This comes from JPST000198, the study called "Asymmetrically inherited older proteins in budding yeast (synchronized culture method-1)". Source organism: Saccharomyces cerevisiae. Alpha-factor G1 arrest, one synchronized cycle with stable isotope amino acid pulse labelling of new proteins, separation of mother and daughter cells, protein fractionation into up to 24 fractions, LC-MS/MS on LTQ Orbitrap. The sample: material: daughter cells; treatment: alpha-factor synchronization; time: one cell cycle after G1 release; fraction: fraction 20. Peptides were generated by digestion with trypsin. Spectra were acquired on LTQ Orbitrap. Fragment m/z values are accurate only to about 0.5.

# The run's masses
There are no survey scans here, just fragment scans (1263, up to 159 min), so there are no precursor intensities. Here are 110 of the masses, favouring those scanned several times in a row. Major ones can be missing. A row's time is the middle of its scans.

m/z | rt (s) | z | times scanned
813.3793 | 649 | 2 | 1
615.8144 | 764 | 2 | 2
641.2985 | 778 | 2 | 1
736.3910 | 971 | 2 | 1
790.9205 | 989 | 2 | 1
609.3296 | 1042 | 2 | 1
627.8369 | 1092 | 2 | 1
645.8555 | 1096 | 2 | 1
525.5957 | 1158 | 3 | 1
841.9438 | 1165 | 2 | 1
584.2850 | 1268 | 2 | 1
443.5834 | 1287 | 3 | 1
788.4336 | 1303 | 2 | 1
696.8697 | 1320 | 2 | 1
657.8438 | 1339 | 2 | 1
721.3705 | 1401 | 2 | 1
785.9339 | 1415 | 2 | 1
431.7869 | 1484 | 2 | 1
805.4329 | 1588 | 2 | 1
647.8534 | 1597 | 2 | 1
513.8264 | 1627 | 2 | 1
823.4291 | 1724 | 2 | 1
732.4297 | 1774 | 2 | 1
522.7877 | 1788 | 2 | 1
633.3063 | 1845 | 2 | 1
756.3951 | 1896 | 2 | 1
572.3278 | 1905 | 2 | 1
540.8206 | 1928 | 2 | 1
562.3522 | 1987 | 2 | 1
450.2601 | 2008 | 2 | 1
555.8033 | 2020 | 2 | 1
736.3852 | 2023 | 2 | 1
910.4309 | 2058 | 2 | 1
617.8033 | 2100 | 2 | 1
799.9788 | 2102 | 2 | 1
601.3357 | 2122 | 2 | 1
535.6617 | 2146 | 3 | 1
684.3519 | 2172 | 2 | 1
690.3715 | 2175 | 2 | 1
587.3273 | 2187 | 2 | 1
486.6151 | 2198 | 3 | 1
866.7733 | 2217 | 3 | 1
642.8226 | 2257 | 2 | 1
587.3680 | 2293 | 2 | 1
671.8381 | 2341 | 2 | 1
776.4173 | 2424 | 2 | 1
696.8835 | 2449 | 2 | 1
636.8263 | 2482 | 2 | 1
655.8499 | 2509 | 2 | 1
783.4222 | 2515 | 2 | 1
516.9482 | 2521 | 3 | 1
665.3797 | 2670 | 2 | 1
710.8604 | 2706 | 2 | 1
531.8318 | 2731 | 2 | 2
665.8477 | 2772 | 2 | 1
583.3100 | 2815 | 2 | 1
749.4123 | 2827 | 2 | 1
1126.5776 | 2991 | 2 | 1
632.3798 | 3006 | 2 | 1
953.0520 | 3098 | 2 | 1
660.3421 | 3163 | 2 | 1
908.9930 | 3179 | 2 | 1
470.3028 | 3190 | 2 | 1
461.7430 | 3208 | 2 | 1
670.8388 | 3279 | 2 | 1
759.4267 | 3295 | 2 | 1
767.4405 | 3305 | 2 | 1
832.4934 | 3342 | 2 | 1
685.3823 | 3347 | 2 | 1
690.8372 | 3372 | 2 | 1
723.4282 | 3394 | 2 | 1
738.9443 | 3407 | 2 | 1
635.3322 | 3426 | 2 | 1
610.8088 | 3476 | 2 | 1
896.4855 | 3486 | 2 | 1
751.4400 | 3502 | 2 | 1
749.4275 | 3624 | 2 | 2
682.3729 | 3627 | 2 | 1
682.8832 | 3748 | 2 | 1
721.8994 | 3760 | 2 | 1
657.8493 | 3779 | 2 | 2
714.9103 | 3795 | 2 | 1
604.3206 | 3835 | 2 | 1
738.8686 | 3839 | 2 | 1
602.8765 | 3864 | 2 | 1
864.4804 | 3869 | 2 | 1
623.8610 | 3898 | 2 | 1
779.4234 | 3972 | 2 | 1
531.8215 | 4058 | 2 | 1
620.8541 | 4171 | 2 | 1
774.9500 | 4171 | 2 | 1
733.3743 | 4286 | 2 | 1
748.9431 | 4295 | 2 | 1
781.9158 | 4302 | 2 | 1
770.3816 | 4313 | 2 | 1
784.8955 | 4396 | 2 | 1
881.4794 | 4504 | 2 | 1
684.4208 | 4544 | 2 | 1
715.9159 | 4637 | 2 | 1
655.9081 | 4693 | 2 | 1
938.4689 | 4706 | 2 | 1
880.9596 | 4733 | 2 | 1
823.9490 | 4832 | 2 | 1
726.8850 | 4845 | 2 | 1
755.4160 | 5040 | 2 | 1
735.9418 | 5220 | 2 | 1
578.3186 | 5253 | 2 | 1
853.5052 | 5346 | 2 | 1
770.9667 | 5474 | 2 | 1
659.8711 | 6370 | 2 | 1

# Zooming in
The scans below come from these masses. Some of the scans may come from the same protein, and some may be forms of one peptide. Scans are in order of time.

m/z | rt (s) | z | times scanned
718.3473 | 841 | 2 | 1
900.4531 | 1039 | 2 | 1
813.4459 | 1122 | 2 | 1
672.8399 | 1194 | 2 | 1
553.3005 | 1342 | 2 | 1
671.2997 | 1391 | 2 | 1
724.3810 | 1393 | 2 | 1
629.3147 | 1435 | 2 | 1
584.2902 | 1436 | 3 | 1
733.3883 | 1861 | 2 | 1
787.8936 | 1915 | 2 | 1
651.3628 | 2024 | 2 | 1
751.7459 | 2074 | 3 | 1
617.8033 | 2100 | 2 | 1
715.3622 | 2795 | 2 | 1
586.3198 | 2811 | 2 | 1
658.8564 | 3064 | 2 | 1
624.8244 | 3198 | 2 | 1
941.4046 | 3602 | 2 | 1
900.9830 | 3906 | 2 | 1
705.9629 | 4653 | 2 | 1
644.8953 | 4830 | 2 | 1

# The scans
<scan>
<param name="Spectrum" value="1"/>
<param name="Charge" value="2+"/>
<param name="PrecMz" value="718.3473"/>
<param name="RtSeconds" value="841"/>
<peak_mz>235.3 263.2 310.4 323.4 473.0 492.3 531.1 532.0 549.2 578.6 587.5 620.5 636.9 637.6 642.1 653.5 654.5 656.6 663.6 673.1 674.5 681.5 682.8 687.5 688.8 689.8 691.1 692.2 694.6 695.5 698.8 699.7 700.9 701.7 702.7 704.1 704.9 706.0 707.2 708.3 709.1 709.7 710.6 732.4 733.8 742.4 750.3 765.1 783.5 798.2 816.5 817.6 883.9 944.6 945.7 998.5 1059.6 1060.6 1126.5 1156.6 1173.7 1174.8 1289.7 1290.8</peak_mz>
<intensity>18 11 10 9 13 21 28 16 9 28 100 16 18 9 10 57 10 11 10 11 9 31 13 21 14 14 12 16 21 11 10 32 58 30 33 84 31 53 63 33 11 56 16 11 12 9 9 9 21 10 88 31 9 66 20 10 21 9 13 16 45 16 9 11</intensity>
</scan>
Top candidate: YVNDKYSQQYK
P(correct): 99%
Protein: Ypt/Rab-type GTPase YPT7 (YPT7, P32939)
Peak annotations: 235.3 [a2], 263.2 [b2], 310.4 [y2], 473.0 [y7²⁺], 492.3 [b4], 587.5 [y9²⁺], 620.5 [b5], 653.5 [y5], 654.5 [y5+i], 709.7 [precursor-H2O²⁺], 783.5 [b6], 816.5 [y6], 817.6 [y6+i], 944.6 [y7], 945.7 [y7+i], 998.5 [b8], 1059.6 [y8], 1060.6 [y8+i], 1126.5 [b9], 1156.6 [y9-NH3], 1173.7 [y9], 1174.8 [y9+i], 1289.7 [b10]

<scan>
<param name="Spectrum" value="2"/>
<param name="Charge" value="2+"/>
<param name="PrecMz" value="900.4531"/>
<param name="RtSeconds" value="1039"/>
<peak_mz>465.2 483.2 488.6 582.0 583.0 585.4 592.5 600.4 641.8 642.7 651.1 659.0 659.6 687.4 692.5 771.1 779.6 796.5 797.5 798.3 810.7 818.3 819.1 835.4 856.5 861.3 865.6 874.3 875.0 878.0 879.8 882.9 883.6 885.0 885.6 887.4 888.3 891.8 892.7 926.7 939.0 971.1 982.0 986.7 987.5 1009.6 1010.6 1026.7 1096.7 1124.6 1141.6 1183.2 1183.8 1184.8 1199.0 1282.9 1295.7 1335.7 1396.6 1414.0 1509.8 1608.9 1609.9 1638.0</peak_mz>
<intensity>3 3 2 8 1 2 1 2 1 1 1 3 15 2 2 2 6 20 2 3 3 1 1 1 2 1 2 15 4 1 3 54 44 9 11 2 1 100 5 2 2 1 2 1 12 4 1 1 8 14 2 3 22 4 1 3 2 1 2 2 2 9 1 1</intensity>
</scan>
Top candidate: QNSSTVSSNVHGNTIVR
P(correct): 99%
Protein: Chromatin structure-remodeling complex protein RSC30 (RSC30, P38781)
Peak annotations: 488.6 [y4], 585.4 [y5-NH3], 659.6 [y6], 687.4 [b7-NH3], 692.5 [y13²⁺], 796.5 [y7], 797.5 [y7+i], 891.8 [precursor-H2O²⁺], 987.5 [b10-NH3], 1009.6 [y9], 1010.6 [y9+i], 1096.7 [y10], 1124.6 [b11-NH3], 1141.6 [b11], 1183.8 [y11], 1184.8 [y11+i], 1282.9 [y12], 1295.7 [b13-NH3], 1509.8 [b15-NH3], 1608.9 [b16-NH3], 1609.9 [b16-NH3+i]

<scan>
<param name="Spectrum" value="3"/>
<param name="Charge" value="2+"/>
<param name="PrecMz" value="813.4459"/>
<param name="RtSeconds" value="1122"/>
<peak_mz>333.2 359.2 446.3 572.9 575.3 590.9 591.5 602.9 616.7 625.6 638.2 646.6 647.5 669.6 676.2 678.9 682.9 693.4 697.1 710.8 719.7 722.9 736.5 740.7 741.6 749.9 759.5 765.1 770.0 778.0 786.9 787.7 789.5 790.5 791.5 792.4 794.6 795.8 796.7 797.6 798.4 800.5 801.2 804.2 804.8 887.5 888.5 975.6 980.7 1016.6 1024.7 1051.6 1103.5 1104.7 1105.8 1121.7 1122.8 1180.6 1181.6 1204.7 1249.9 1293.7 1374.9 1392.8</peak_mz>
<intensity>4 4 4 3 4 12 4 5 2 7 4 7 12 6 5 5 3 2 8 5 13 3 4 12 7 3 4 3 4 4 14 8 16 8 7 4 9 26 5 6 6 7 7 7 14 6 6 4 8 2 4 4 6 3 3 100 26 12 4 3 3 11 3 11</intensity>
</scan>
Top candidate: STSTKPHQIAEIVSK
P(correct): 99%
Protein: Nucleolar pre-ribosomal-associated protein 2 (URB2, P47108)
Peak annotations: 333.2 [y3], 359.2 [b4-H2O], 446.3 [y4], 575.3 [y5], 590.9 [b11²⁺], 646.6 [y6], 647.5 [b12²⁺], 697.1 [b13²⁺], 719.7 [y13²⁺], 740.7 [b14²⁺], 759.5 [y7], 770.0 [y14²⁺], 804.8 [precursor-H2O²⁺], 887.5 [y8], 1024.7 [y9], 1051.6 [b10], 1121.7 [y10], 1122.8 [y10+i], 1180.6 [b11], 1181.6 [b11+i], 1249.9 [y11], 1293.7 [b12], 1374.9 [b13-H2O], 1392.8 [b13]

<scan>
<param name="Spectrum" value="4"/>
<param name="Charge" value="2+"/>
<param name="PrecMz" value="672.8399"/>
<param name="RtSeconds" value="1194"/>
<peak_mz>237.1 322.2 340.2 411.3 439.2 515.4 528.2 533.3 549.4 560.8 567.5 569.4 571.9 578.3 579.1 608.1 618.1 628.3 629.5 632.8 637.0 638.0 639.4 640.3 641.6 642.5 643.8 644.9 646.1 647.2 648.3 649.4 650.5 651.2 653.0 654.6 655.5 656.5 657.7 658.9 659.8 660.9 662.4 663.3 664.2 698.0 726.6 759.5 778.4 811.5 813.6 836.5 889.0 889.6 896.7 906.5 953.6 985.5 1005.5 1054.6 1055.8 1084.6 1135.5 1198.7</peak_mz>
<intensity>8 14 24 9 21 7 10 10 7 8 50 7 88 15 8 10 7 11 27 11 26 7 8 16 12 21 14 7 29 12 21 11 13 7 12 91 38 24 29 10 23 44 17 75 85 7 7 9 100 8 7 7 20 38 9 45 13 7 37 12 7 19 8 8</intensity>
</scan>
Top candidate: MAHVQPASYVNK
P(correct): 99%
Protein: Calcium/calmodulin-dependent protein kinase I (CMK1, P27466)
Peak annotations: 322.2 [b3-H2O], 340.2 [b3], 411.3 [a4], 439.2 [b4], 549.4 [b5-H2O], 567.5 [b5], 571.9 [y10²⁺], 664.2 [precursor-H2O²⁺], 778.4 [y7], 906.5 [y8], 985.5 [b9], 1005.5 [y9], 1084.6 [b10], 1198.7 [b11]

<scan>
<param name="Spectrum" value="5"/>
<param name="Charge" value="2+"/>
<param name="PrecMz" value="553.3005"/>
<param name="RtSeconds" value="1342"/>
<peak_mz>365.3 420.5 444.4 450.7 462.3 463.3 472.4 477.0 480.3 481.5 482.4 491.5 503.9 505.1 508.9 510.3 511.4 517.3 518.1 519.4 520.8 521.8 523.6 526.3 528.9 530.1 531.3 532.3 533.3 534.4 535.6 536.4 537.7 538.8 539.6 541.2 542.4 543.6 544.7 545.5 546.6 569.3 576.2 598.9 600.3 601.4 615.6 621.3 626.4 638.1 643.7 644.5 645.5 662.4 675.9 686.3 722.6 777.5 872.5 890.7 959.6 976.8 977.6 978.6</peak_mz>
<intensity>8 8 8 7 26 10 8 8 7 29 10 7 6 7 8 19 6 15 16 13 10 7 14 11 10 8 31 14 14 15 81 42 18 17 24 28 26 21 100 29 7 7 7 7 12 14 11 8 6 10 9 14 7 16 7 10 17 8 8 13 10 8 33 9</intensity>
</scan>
Top candidate: KSLDSIPMSK
P(correct): 99%
Protein: Fatty acid synthase subunit alpha (FAS2, P19097)
Peak annotations: 365.3 [y3], 444.4 [b4], 462.3 [y4], 463.3 [y4+i], 531.3 [b5], 532.3 [b5+i], 544.7 [precursor-H2O²⁺], 626.4 [b6-H2O], 644.5 [b6], 645.5 [b6+i], 662.4 [y6], 777.5 [y7], 890.7 [y8], 959.6 [b9], 977.6 [y9], 978.6 [y9+i]

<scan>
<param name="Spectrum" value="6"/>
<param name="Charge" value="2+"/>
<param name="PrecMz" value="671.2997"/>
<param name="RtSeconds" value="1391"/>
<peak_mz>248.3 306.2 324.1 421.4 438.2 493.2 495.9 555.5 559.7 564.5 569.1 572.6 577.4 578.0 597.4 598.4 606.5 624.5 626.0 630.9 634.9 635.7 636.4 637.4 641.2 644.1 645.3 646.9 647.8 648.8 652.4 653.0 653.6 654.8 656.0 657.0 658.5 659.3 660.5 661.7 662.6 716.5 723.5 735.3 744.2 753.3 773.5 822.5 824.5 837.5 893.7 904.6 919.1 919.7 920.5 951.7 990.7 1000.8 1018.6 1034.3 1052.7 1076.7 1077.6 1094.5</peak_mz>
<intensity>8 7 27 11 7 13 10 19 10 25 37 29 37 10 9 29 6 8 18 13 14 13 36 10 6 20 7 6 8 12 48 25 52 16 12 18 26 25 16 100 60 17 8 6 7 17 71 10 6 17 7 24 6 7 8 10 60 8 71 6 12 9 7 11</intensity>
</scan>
Top candidate: YC[Carbamidomethyl]NMGGSPNITK
P(correct): 99%
Protein: Cell division control protein 25 (CDC25, P04821)
Peak annotations: 248.3 [y2], 306.2 [b2-H2O], 324.1 [b2], 421.4 [b3-NH3], 438.2 [b3], 569.1 [b4], 572.6 [y5], 598.4 [a5], 716.5 [y7], 753.3 [b7-NH3], 773.5 [y8], 904.6 [y9], 1018.6 [y10], 1094.5 [b10]

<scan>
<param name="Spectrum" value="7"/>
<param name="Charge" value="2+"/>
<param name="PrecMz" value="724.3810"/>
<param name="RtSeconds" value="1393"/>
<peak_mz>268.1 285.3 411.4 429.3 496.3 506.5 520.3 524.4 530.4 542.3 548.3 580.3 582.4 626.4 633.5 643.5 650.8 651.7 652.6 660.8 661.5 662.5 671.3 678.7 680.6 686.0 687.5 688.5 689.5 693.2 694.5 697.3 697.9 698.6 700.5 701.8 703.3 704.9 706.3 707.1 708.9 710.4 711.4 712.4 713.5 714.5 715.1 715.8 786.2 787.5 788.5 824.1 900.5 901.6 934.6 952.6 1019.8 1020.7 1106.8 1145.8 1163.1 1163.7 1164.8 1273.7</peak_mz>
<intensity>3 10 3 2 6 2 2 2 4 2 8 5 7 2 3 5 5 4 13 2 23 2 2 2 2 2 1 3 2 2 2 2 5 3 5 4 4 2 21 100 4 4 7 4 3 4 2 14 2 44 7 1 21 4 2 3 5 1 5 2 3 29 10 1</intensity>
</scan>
Top candidate: FHGSLIGPHGTYR[Label:13C(6)]
P(correct): 99%
Protein: Protein SCP160 (SCP160, P06105)
Peak annotations: 285.3 [b2], 411.4 [b4-H2O], 542.3 [b5], 582.4 [y11²⁺], 694.5 [b7-H2O], 715.8 [precursor-H2O²⁺], 1019.8 [y9], 1020.7 [y9+i], 1106.8 [y10], 1163.7 [y11], 1164.8 [y11+i]

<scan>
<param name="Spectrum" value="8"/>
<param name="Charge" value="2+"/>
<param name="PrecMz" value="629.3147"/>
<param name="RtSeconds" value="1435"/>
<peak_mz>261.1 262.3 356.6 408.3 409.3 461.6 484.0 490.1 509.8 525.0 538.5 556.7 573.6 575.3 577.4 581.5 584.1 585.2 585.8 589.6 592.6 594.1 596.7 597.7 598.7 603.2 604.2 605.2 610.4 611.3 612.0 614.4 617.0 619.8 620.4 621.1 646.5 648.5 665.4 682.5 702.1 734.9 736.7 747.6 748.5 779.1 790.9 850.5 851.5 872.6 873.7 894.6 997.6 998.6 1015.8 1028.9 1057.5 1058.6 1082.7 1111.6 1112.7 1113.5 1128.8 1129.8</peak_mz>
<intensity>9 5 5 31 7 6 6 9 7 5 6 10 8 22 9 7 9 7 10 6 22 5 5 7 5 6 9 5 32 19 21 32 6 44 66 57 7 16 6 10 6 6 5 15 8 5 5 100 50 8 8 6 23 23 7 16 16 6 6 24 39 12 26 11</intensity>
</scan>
Top candidate: RIGYSASDFNK
P(correct): 99%
Protein: Folylpolyglutamate synthase (MET7, Q08645)
Peak annotations: 261.1 [y2], 408.3 [y3], 409.3 [y3+i], 577.4 [b5], 610.4 [y5], 620.4 [precursor-H2O²⁺], 648.5 [b6], 850.5 [b8], 851.5 [b8+i], 997.6 [b9], 1111.6 [b10]

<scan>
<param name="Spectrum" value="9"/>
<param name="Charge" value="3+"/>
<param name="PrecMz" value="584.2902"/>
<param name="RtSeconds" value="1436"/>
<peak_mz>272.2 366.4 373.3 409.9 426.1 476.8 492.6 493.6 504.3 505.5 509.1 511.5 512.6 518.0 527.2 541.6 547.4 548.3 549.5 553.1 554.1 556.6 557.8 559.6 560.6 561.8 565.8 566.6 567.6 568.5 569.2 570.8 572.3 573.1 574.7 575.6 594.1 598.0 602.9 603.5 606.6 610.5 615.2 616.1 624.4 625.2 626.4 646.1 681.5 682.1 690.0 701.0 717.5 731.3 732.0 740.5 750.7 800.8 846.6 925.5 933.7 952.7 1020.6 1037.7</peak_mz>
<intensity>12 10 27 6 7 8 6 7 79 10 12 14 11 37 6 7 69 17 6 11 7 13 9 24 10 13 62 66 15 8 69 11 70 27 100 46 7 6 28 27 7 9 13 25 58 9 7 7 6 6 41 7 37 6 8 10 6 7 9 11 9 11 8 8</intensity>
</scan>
Top candidate: RKFDPSSSENVMTPR
P(correct): 99%
Protein: Ubiquitin carboxyl-terminal hydrolase 6 (UBP6, P43593)
Peak annotations: 272.2 [y2], 366.4 [b6²⁺], 373.3 [y3], 409.9 [b7²⁺], 504.3 [y4], 505.5 [y4+i], 509.1 [b9-H2O²⁺], 518.0 [b9²⁺], 547.4 [b4], 548.3 [b4+i], 574.7 [b10²⁺], 602.9 [y11²⁺], 624.4 [b11²⁺], 626.4 [b5-H2O], 690.0 [b12²⁺], 717.5 [y6], 740.5 [b13²⁺], 846.6 [y7], 1020.6 [y9]

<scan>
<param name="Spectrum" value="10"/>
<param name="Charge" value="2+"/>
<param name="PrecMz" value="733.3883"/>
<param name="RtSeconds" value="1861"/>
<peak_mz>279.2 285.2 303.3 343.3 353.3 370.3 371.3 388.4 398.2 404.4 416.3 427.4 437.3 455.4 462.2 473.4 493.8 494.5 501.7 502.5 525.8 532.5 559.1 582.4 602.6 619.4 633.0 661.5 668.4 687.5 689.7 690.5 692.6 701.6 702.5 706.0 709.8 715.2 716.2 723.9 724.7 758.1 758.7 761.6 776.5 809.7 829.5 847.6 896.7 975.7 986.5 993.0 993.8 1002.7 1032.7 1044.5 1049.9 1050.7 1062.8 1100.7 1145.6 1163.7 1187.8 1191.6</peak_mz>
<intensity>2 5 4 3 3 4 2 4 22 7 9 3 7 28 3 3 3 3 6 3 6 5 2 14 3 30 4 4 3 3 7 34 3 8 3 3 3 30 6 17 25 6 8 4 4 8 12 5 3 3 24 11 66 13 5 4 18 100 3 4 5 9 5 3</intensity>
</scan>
Top candidate: unassigned

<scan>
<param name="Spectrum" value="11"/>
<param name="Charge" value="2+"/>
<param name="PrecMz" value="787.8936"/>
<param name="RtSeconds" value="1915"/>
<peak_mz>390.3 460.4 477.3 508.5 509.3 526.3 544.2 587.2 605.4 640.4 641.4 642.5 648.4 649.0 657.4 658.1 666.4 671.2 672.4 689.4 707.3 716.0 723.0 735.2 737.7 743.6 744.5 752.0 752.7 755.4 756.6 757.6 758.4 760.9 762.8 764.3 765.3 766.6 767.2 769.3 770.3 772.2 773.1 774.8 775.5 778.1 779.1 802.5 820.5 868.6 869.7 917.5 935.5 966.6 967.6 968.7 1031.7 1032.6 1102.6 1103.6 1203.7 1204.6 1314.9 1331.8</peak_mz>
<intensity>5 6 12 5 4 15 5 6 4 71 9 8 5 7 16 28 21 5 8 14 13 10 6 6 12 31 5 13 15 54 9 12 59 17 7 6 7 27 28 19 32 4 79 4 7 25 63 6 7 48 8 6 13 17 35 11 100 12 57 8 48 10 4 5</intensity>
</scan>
Top candidate: SGVQTAYIDYSSKR
P(correct): 99%
Protein: Exosome complex component RRP40 (RRP40, Q08285)
Peak annotations: 390.3 [y3], 460.4 [y4-NH3], 477.3 [y4], 526.3 [b6-H2O], 544.2 [b6], 640.4 [y5], 641.4 [y5+i], 657.4 [y11-H2O²⁺], 666.4 [y11²⁺], 689.4 [b7-H2O], 707.3 [b7], 716.0 [y12²⁺], 755.4 [y6], 756.6 [y6+i], 779.1 [precursor-H2O²⁺], 802.5 [b8-H2O], 820.5 [b8], 868.6 [y7], 869.7 [y7+i], 917.5 [b9-H2O], 935.5 [b9], 1031.7 [y8], 1032.6 [y8+i], 1102.6 [y9], 1103.6 [y9+i], 1203.7 [y10], 1204.6 [y10+i], 1331.8 [y11]

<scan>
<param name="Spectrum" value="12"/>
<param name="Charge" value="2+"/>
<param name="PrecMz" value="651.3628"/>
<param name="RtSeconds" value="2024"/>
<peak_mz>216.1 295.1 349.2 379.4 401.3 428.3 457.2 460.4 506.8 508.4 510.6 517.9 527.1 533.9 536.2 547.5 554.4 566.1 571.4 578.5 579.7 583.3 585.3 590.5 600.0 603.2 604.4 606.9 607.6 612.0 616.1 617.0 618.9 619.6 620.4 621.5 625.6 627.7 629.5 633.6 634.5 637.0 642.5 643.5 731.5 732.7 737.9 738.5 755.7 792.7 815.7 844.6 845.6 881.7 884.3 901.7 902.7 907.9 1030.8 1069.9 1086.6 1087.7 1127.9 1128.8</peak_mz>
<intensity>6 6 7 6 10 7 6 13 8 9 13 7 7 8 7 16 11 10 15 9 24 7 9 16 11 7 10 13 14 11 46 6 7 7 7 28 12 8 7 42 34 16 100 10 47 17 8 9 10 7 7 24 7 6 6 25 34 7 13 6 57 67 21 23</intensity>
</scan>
Top candidate: SKGQGLALSLGDR
P(correct): 99%
Protein: Coatomer subunit beta (SEC26, P41810)
Peak annotations: 216.1 [b2], 401.3 [b4], 460.4 [y4], 547.5 [y5], 554.4 [b6-NH3], 571.4 [b6], 625.6 [b7-NH3], 731.5 [y7], 738.5 [b8-NH3], 755.7 [b8], 844.6 [y8], 845.6 [y8+i], 901.7 [y9], 1069.9 [y11-NH3], 1086.6 [y11], 1127.9 [b12]

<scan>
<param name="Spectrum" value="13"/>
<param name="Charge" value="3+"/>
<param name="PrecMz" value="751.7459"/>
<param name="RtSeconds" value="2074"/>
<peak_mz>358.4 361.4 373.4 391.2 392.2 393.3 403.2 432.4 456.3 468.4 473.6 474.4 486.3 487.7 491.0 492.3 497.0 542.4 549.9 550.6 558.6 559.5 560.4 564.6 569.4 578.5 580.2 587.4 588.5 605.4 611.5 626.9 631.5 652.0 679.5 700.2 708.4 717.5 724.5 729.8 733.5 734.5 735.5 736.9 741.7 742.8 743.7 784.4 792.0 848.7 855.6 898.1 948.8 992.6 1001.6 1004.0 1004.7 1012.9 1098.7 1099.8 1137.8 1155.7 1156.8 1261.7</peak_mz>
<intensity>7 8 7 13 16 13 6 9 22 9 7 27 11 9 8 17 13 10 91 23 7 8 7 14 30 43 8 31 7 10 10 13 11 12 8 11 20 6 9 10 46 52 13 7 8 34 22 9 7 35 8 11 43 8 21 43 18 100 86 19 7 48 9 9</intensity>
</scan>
Top candidate: TKQTVIIAHYPPTVQAGEATK
P(correct): 99%
Protein: Profilin (PFY1, P07274)
Peak annotations: 358.4 [b3], 491.0 [y14³⁺], 497.0 [b9²⁺], 549.9 [y11²⁺], 558.6 [b5], 569.4 [b10-H2O²⁺], 578.5 [b10²⁺], 626.9 [b11²⁺], 631.5 [y12²⁺], 700.2 [y13²⁺], 784.4 [b7], 792.0 [y15²⁺], 848.7 [y16²⁺], 855.6 [b8], 898.1 [y17²⁺], 948.8 [y18²⁺], 992.6 [b9], 1001.6 [y10], 1004.0 [b19²⁺], 1012.9 [y19²⁺], 1098.7 [y11], 1099.8 [y11+i], 1137.8 [b10-H2O], 1155.7 [b10], 1156.8 [b10+i], 1261.7 [y12]

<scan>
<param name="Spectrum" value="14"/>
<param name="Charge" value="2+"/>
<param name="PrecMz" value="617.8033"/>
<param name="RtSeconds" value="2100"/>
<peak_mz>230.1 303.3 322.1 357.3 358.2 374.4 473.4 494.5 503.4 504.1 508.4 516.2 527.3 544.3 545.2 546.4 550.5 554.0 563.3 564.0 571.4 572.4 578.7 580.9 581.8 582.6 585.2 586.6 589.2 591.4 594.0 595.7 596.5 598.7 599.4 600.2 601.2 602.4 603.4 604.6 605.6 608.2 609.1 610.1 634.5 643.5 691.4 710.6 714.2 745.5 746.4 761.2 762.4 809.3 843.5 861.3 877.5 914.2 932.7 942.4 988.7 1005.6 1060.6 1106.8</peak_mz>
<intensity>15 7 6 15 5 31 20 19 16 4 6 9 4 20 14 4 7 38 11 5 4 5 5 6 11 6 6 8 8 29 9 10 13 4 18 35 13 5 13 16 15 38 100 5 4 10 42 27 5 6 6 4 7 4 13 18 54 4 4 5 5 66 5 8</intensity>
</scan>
Top candidate: TQQWSMVAQR
P(correct): 99%
Protein: SWI/SNF chromatin-remodeling complex subunit SWI1 (SWI1, P09547)
Peak annotations: 230.1 [b2], 303.3 [y2], 357.3 [y3-NH3], 374.4 [y3], 473.4 [y4], 494.5 [y8-H2O²⁺], 503.4 [y8²⁺], 527.3 [b4-NH3], 544.3 [b4], 603.4 [a5], 604.6 [y5], 609.1 [precursor-H2O²⁺], 691.4 [y6], 745.5 [b6-NH3], 762.4 [b6], 843.5 [b7-H2O], 861.3 [b7], 877.5 [y7], 932.7 [b8], 988.7 [y8-NH3], 1005.6 [y8], 1060.6 [b9]

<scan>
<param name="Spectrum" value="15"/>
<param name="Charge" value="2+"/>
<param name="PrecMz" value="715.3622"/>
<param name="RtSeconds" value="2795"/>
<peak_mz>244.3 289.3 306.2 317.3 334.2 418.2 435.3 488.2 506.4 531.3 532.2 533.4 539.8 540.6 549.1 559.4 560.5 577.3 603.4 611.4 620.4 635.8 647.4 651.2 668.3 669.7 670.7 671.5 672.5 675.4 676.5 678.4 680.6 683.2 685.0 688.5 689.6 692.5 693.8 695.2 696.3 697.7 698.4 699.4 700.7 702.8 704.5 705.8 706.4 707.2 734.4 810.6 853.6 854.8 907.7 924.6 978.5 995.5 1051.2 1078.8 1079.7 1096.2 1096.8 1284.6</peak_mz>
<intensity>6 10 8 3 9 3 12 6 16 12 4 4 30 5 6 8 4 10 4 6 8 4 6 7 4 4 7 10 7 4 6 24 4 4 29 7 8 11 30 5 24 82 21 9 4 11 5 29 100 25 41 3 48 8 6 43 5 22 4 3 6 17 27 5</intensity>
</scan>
Top candidate: WFTAALNNGSTNK[Label:13C(6)]
P(correct): 60%
Protein: N-terminal acetyltransferase A complex subunit NAT1 (NAT1, P12945), if the peptide is right
Peak annotations: 306.2 [a2], 334.2 [b2], 435.3 [b3], 488.2 [b4-H2O], 506.4 [b4], 559.4 [b5-H2O], 560.5 [b5-H2O+i], 577.3 [b5], 706.4 [precursor-H2O²⁺], 853.6 [y8], 854.8 [y8+i], 907.7 [y9-NH3], 924.6 [y9], 978.5 [y10-NH3], 995.5 [y10], 1079.7 [y11-NH3], 1096.8 [y11]

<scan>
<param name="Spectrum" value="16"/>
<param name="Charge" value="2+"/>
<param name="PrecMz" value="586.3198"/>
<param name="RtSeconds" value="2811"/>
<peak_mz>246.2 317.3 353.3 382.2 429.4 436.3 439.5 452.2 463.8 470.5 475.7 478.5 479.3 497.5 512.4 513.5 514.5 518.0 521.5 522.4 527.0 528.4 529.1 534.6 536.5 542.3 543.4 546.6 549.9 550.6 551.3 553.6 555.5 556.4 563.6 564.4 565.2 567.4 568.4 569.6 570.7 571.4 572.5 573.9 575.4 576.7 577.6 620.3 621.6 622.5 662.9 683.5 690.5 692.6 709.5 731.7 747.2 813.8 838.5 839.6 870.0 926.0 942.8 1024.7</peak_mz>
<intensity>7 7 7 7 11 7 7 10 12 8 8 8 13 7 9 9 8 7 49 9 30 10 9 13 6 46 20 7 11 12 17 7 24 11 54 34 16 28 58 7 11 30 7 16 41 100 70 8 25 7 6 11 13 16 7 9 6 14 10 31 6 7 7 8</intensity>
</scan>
Top candidate: FGQFAANLAAR[Label:13C(6)]
P(correct): 99%
Protein: Alanine/arginine aminopeptidase (AAP1, P37898)
Peak annotations: 436.3 [y4], 550.6 [y5], 551.3 [b5], 621.6 [y6], 692.6 [y7], 839.6 [y8], 1024.7 [y10]

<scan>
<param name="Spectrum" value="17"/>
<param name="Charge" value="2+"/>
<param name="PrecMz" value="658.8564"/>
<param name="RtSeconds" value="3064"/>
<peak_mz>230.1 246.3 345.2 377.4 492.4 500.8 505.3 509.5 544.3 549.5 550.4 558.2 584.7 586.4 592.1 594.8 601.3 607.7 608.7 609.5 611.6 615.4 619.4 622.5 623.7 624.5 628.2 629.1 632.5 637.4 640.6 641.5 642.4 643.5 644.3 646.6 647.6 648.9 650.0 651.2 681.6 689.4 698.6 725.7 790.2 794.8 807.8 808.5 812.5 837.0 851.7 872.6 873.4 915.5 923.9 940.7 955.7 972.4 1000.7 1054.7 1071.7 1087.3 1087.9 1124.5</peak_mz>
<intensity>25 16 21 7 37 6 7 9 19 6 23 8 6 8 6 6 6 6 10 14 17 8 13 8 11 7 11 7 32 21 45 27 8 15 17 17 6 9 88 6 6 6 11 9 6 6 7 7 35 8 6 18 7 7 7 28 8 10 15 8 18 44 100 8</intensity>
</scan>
Top candidate: TQFQNSLFVAR[Label:13C(6)]
P(correct): 99%
Protein: Glutamate decarboxylase (GAD1, Q04792)
Peak annotations: 230.1 [b2], 377.4 [b3], 505.3 [b4], 601.3 [b5-H2O], 608.7 [y10²⁺], 611.6 [y5], 619.4 [b5], 650.0 [precursor-H2O²⁺], 681.6 [y6-NH3], 689.4 [b6-NH3], 698.6 [y6], 812.5 [y7], 940.7 [y8], 1087.9 [y9]

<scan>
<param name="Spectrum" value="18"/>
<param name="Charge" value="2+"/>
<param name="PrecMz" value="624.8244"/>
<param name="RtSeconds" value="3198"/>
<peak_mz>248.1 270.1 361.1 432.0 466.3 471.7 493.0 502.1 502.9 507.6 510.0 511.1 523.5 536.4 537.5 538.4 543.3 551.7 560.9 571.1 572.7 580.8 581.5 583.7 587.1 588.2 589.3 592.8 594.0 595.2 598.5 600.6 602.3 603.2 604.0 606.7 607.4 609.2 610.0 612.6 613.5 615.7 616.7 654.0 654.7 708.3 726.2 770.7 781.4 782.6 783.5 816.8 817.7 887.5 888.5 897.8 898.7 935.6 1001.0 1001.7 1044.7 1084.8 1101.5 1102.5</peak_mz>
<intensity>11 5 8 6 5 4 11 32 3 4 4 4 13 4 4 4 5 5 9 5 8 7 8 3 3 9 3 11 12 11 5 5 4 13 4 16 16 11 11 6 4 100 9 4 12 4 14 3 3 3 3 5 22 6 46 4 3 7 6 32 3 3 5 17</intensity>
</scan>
Top candidate: SC[Carbamidomethyl]IAYMGTLVK[Label:13C(6)]
P(correct): 99%
Protein: Calcium-transporting ATPase 1 (PMR1, P13586)
Peak annotations: 248.1 [b2], 361.1 [b3], 466.3 [y4], 523.5 [y5], 581.5 [y10²⁺], 615.7 [precursor-H2O²⁺], 654.7 [y6], 708.3 [b6-H2O], 726.2 [b6], 783.5 [b7], 817.7 [y7], 888.5 [y8], 1001.7 [y9]

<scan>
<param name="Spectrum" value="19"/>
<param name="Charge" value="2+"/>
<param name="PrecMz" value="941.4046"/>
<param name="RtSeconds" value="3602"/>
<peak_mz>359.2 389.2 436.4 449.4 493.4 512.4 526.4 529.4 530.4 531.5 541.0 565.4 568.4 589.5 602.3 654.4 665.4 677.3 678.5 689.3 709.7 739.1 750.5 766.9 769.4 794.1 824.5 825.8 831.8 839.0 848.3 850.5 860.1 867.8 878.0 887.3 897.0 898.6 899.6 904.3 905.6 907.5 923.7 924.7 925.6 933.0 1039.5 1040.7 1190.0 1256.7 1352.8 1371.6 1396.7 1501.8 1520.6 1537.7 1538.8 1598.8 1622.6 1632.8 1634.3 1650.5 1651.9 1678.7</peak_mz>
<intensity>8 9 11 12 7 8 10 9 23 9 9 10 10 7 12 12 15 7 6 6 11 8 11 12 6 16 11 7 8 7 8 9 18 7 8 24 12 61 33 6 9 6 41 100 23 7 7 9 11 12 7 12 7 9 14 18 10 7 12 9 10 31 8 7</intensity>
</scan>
Top candidate: STYC[Carbamidomethyl]NGC[Carbamidomethyl]SQFFNAIGR
P(correct): 99%
Protein: GPN-loop GTPase 2 (GPN2, Q08726)
Peak annotations: 512.4 [b4 or y5-H2O], 530.4 [y5], 531.5 [y5+i], 665.4 [b6-H2O], 824.5 [y7], 1039.5 [y9], 1256.7 [y11], 1352.8 [y12-H2O], 1520.6 [b13-NH3], 1537.7 [b13], 1538.8 [b13+i], 1632.8 [b14-H2O]

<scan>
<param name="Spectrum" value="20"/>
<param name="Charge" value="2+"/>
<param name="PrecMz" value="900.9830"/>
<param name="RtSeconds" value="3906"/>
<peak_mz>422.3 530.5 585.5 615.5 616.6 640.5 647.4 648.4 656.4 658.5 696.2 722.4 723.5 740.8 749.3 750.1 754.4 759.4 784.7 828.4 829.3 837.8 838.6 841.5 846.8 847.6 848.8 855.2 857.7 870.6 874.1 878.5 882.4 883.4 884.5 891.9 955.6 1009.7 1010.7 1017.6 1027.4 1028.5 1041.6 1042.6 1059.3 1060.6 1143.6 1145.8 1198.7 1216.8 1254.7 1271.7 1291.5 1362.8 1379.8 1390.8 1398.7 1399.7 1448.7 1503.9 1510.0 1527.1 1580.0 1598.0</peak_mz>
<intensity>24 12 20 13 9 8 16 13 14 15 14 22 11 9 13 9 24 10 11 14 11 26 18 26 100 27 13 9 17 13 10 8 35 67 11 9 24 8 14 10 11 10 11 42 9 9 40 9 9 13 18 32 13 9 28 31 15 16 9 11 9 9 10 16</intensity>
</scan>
Top candidate: LSK[Label:13C(6)]SSFSSNK[Label:13C(6)]SSHSATK[Label:13C(6)]
P(correct): 50%
Protein: Oxysterol-binding protein homolog 6 (OSH6, Q02201), if the peptide is right
Peak annotations: 422.3 [b4], 656.4 [b6], 857.7 [y8], 891.9 [precursor-H2O²⁺], 1041.6 [y10-NH3], 1060.6 [b10-H2O], 1145.8 [y11], 1362.8 [y13-NH3], 1379.8 [y13], 1448.7 [y14-H2O or a14]

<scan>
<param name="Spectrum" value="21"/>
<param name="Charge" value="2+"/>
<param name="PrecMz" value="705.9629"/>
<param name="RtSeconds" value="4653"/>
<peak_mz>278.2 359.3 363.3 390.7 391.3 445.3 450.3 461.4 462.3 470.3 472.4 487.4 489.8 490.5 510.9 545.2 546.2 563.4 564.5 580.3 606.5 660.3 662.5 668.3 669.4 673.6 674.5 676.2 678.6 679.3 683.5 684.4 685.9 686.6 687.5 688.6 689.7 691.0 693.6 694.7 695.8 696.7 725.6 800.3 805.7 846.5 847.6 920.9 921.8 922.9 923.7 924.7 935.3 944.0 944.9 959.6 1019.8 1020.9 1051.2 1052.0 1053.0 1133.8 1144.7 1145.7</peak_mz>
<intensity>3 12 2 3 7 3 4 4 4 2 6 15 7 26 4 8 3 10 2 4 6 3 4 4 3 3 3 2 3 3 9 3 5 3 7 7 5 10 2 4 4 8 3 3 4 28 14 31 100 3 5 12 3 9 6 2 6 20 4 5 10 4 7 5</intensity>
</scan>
Top candidate: unassigned

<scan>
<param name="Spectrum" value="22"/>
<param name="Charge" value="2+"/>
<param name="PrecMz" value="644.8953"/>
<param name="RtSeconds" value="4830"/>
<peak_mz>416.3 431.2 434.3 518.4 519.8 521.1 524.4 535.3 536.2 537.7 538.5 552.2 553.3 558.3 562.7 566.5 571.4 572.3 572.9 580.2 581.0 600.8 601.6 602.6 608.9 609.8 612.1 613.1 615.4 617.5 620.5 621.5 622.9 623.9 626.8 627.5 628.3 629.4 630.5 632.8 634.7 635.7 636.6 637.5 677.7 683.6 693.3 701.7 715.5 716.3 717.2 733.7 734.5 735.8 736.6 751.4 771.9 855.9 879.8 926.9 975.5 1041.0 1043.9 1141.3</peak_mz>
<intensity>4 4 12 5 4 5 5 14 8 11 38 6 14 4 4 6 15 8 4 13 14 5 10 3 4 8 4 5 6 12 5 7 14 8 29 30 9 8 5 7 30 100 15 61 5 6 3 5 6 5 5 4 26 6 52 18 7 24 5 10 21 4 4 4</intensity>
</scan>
Top candidate: not identified

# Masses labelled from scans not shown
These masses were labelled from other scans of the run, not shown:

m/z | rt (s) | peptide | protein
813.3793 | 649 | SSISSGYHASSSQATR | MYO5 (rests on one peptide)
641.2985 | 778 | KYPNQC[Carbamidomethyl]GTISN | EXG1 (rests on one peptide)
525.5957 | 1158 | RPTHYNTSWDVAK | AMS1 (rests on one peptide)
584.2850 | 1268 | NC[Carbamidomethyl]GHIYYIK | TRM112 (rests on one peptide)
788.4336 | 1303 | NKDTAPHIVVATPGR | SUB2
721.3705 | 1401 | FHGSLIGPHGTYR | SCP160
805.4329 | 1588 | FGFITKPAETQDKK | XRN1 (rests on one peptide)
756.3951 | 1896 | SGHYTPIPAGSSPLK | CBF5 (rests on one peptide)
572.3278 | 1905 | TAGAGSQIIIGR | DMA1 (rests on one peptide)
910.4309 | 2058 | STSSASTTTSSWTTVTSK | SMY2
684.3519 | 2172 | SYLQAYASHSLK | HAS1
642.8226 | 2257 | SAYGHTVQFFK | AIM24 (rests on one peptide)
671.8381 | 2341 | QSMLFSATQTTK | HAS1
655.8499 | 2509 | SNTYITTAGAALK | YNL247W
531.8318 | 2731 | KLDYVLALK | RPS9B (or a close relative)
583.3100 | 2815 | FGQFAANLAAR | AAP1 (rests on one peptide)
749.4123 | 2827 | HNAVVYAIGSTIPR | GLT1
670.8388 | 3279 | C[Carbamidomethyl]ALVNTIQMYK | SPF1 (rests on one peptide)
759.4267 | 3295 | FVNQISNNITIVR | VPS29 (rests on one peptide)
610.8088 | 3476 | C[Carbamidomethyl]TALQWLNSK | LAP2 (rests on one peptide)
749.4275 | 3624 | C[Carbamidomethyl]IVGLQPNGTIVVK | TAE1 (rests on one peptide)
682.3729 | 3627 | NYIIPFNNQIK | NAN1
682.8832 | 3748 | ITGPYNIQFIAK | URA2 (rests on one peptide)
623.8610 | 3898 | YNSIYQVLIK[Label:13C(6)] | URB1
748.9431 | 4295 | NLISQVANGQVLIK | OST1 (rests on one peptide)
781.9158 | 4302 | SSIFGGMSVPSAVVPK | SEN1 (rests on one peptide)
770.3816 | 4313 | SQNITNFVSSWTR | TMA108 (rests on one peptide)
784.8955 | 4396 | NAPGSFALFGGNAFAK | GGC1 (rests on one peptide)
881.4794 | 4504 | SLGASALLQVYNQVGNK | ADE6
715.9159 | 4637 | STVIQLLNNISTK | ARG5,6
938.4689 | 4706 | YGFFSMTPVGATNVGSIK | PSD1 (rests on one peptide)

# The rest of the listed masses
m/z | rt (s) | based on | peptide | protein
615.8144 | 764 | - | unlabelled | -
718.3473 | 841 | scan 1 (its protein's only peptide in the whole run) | YVNDKYSQQYK | YPT7 (rests on one peptide)
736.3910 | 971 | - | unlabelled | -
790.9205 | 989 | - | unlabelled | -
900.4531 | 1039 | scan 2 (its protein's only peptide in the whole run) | QNSSTVSSNVHGNTIVR | RSC30 (rests on one peptide)
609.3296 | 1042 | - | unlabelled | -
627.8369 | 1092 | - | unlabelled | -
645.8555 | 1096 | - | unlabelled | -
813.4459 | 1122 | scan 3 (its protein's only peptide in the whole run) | STSTKPHQIAEIVSK | URB2 (rests on one peptide)
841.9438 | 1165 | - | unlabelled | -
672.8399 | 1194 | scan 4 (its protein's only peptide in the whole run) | MAHVQPASYVNK | CMK1 (rests on one peptide)
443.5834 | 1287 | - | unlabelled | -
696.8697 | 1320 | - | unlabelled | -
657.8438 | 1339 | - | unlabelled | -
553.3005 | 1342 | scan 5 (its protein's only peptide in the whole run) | KSLDSIPMSK | FAS2 (rests on one peptide)
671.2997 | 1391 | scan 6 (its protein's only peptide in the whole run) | YC[Carbamidomethyl]NMGGSPNITK | CDC25 (rests on one peptide)
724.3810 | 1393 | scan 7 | FHGSLIGPHGTYR[Label:13C(6)] | SCP160
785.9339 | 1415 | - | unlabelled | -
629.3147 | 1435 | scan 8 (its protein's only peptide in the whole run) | RIGYSASDFNK | MET7 (rests on one peptide)
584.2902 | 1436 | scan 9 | RKFDPSSSENVMTPR | UBP6
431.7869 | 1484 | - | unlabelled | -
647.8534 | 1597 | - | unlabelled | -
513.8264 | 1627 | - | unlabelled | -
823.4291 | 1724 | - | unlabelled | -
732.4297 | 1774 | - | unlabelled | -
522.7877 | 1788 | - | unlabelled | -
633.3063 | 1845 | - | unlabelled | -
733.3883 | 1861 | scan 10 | unlabelled | -
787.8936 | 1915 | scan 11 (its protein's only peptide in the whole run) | SGVQTAYIDYSSKR | RRP40 (rests on one peptide)
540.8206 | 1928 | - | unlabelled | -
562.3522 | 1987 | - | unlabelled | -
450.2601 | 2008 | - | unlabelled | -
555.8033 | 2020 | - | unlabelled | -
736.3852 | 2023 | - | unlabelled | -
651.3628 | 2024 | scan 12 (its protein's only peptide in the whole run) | SKGQGLALSLGDR | SEC26 (rests on one peptide)
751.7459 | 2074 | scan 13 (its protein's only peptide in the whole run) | TKQTVIIAHYPPTVQAGEATK | PFY1 (rests on one peptide)
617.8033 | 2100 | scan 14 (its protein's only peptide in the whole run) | TQQWSMVAQR | SWI1 (rests on one peptide)
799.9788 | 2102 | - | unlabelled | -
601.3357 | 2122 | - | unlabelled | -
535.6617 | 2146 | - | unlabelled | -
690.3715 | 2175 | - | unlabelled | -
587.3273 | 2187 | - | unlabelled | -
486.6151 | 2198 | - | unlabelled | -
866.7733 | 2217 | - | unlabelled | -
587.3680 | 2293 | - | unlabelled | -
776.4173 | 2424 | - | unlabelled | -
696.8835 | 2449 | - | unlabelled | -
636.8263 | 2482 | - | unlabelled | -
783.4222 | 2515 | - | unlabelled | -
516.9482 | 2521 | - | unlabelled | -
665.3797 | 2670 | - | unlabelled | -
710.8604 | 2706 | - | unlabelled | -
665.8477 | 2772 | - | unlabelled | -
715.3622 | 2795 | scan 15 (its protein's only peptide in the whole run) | WFTAALNNGSTNK[Label:13C(6)] (uncertain) | NAT1, if the peptide is right (rests on one peptide)
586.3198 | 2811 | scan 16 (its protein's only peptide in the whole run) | FGQFAANLAAR[Label:13C(6)] | AAP1 (rests on one peptide)
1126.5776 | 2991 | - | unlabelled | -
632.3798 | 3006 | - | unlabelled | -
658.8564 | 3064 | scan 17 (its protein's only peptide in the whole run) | TQFQNSLFVAR[Label:13C(6)] | GAD1 (rests on one peptide)
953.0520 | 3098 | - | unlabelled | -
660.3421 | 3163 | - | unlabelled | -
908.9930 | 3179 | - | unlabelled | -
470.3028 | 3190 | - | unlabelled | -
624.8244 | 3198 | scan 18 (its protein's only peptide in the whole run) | SC[Carbamidomethyl]IAYMGTLVK[Label:13C(6)] | PMR1 (rests on one peptide)
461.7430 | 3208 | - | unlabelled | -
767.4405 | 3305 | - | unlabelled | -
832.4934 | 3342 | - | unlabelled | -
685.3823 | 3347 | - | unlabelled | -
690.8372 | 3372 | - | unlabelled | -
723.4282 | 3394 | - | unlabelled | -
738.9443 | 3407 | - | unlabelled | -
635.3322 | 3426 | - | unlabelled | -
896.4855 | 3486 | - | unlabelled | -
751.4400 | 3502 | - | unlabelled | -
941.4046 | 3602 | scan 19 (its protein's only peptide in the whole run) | STYC[Carbamidomethyl]NGC[Carbamidomethyl]SQFFNAIGR | GPN2 (rests on one peptide)
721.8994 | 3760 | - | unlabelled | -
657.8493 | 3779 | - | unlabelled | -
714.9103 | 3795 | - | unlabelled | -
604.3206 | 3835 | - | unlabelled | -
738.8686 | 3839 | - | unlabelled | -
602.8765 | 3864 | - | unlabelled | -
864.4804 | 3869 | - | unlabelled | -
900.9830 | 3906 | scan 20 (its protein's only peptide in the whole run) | LSK[Label:13C(6)]SSFSSNK[Label:13C(6)]SSHSATK[Label:13C(6)] (uncertain) | OSH6, if the peptide is right (rests on one peptide)
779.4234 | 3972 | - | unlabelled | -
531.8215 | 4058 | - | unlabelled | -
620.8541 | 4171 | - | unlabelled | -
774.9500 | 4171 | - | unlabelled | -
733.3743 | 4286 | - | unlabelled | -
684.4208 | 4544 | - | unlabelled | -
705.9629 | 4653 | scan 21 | unlabelled | -
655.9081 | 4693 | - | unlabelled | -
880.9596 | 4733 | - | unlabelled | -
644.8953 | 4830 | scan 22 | unlabelled | -
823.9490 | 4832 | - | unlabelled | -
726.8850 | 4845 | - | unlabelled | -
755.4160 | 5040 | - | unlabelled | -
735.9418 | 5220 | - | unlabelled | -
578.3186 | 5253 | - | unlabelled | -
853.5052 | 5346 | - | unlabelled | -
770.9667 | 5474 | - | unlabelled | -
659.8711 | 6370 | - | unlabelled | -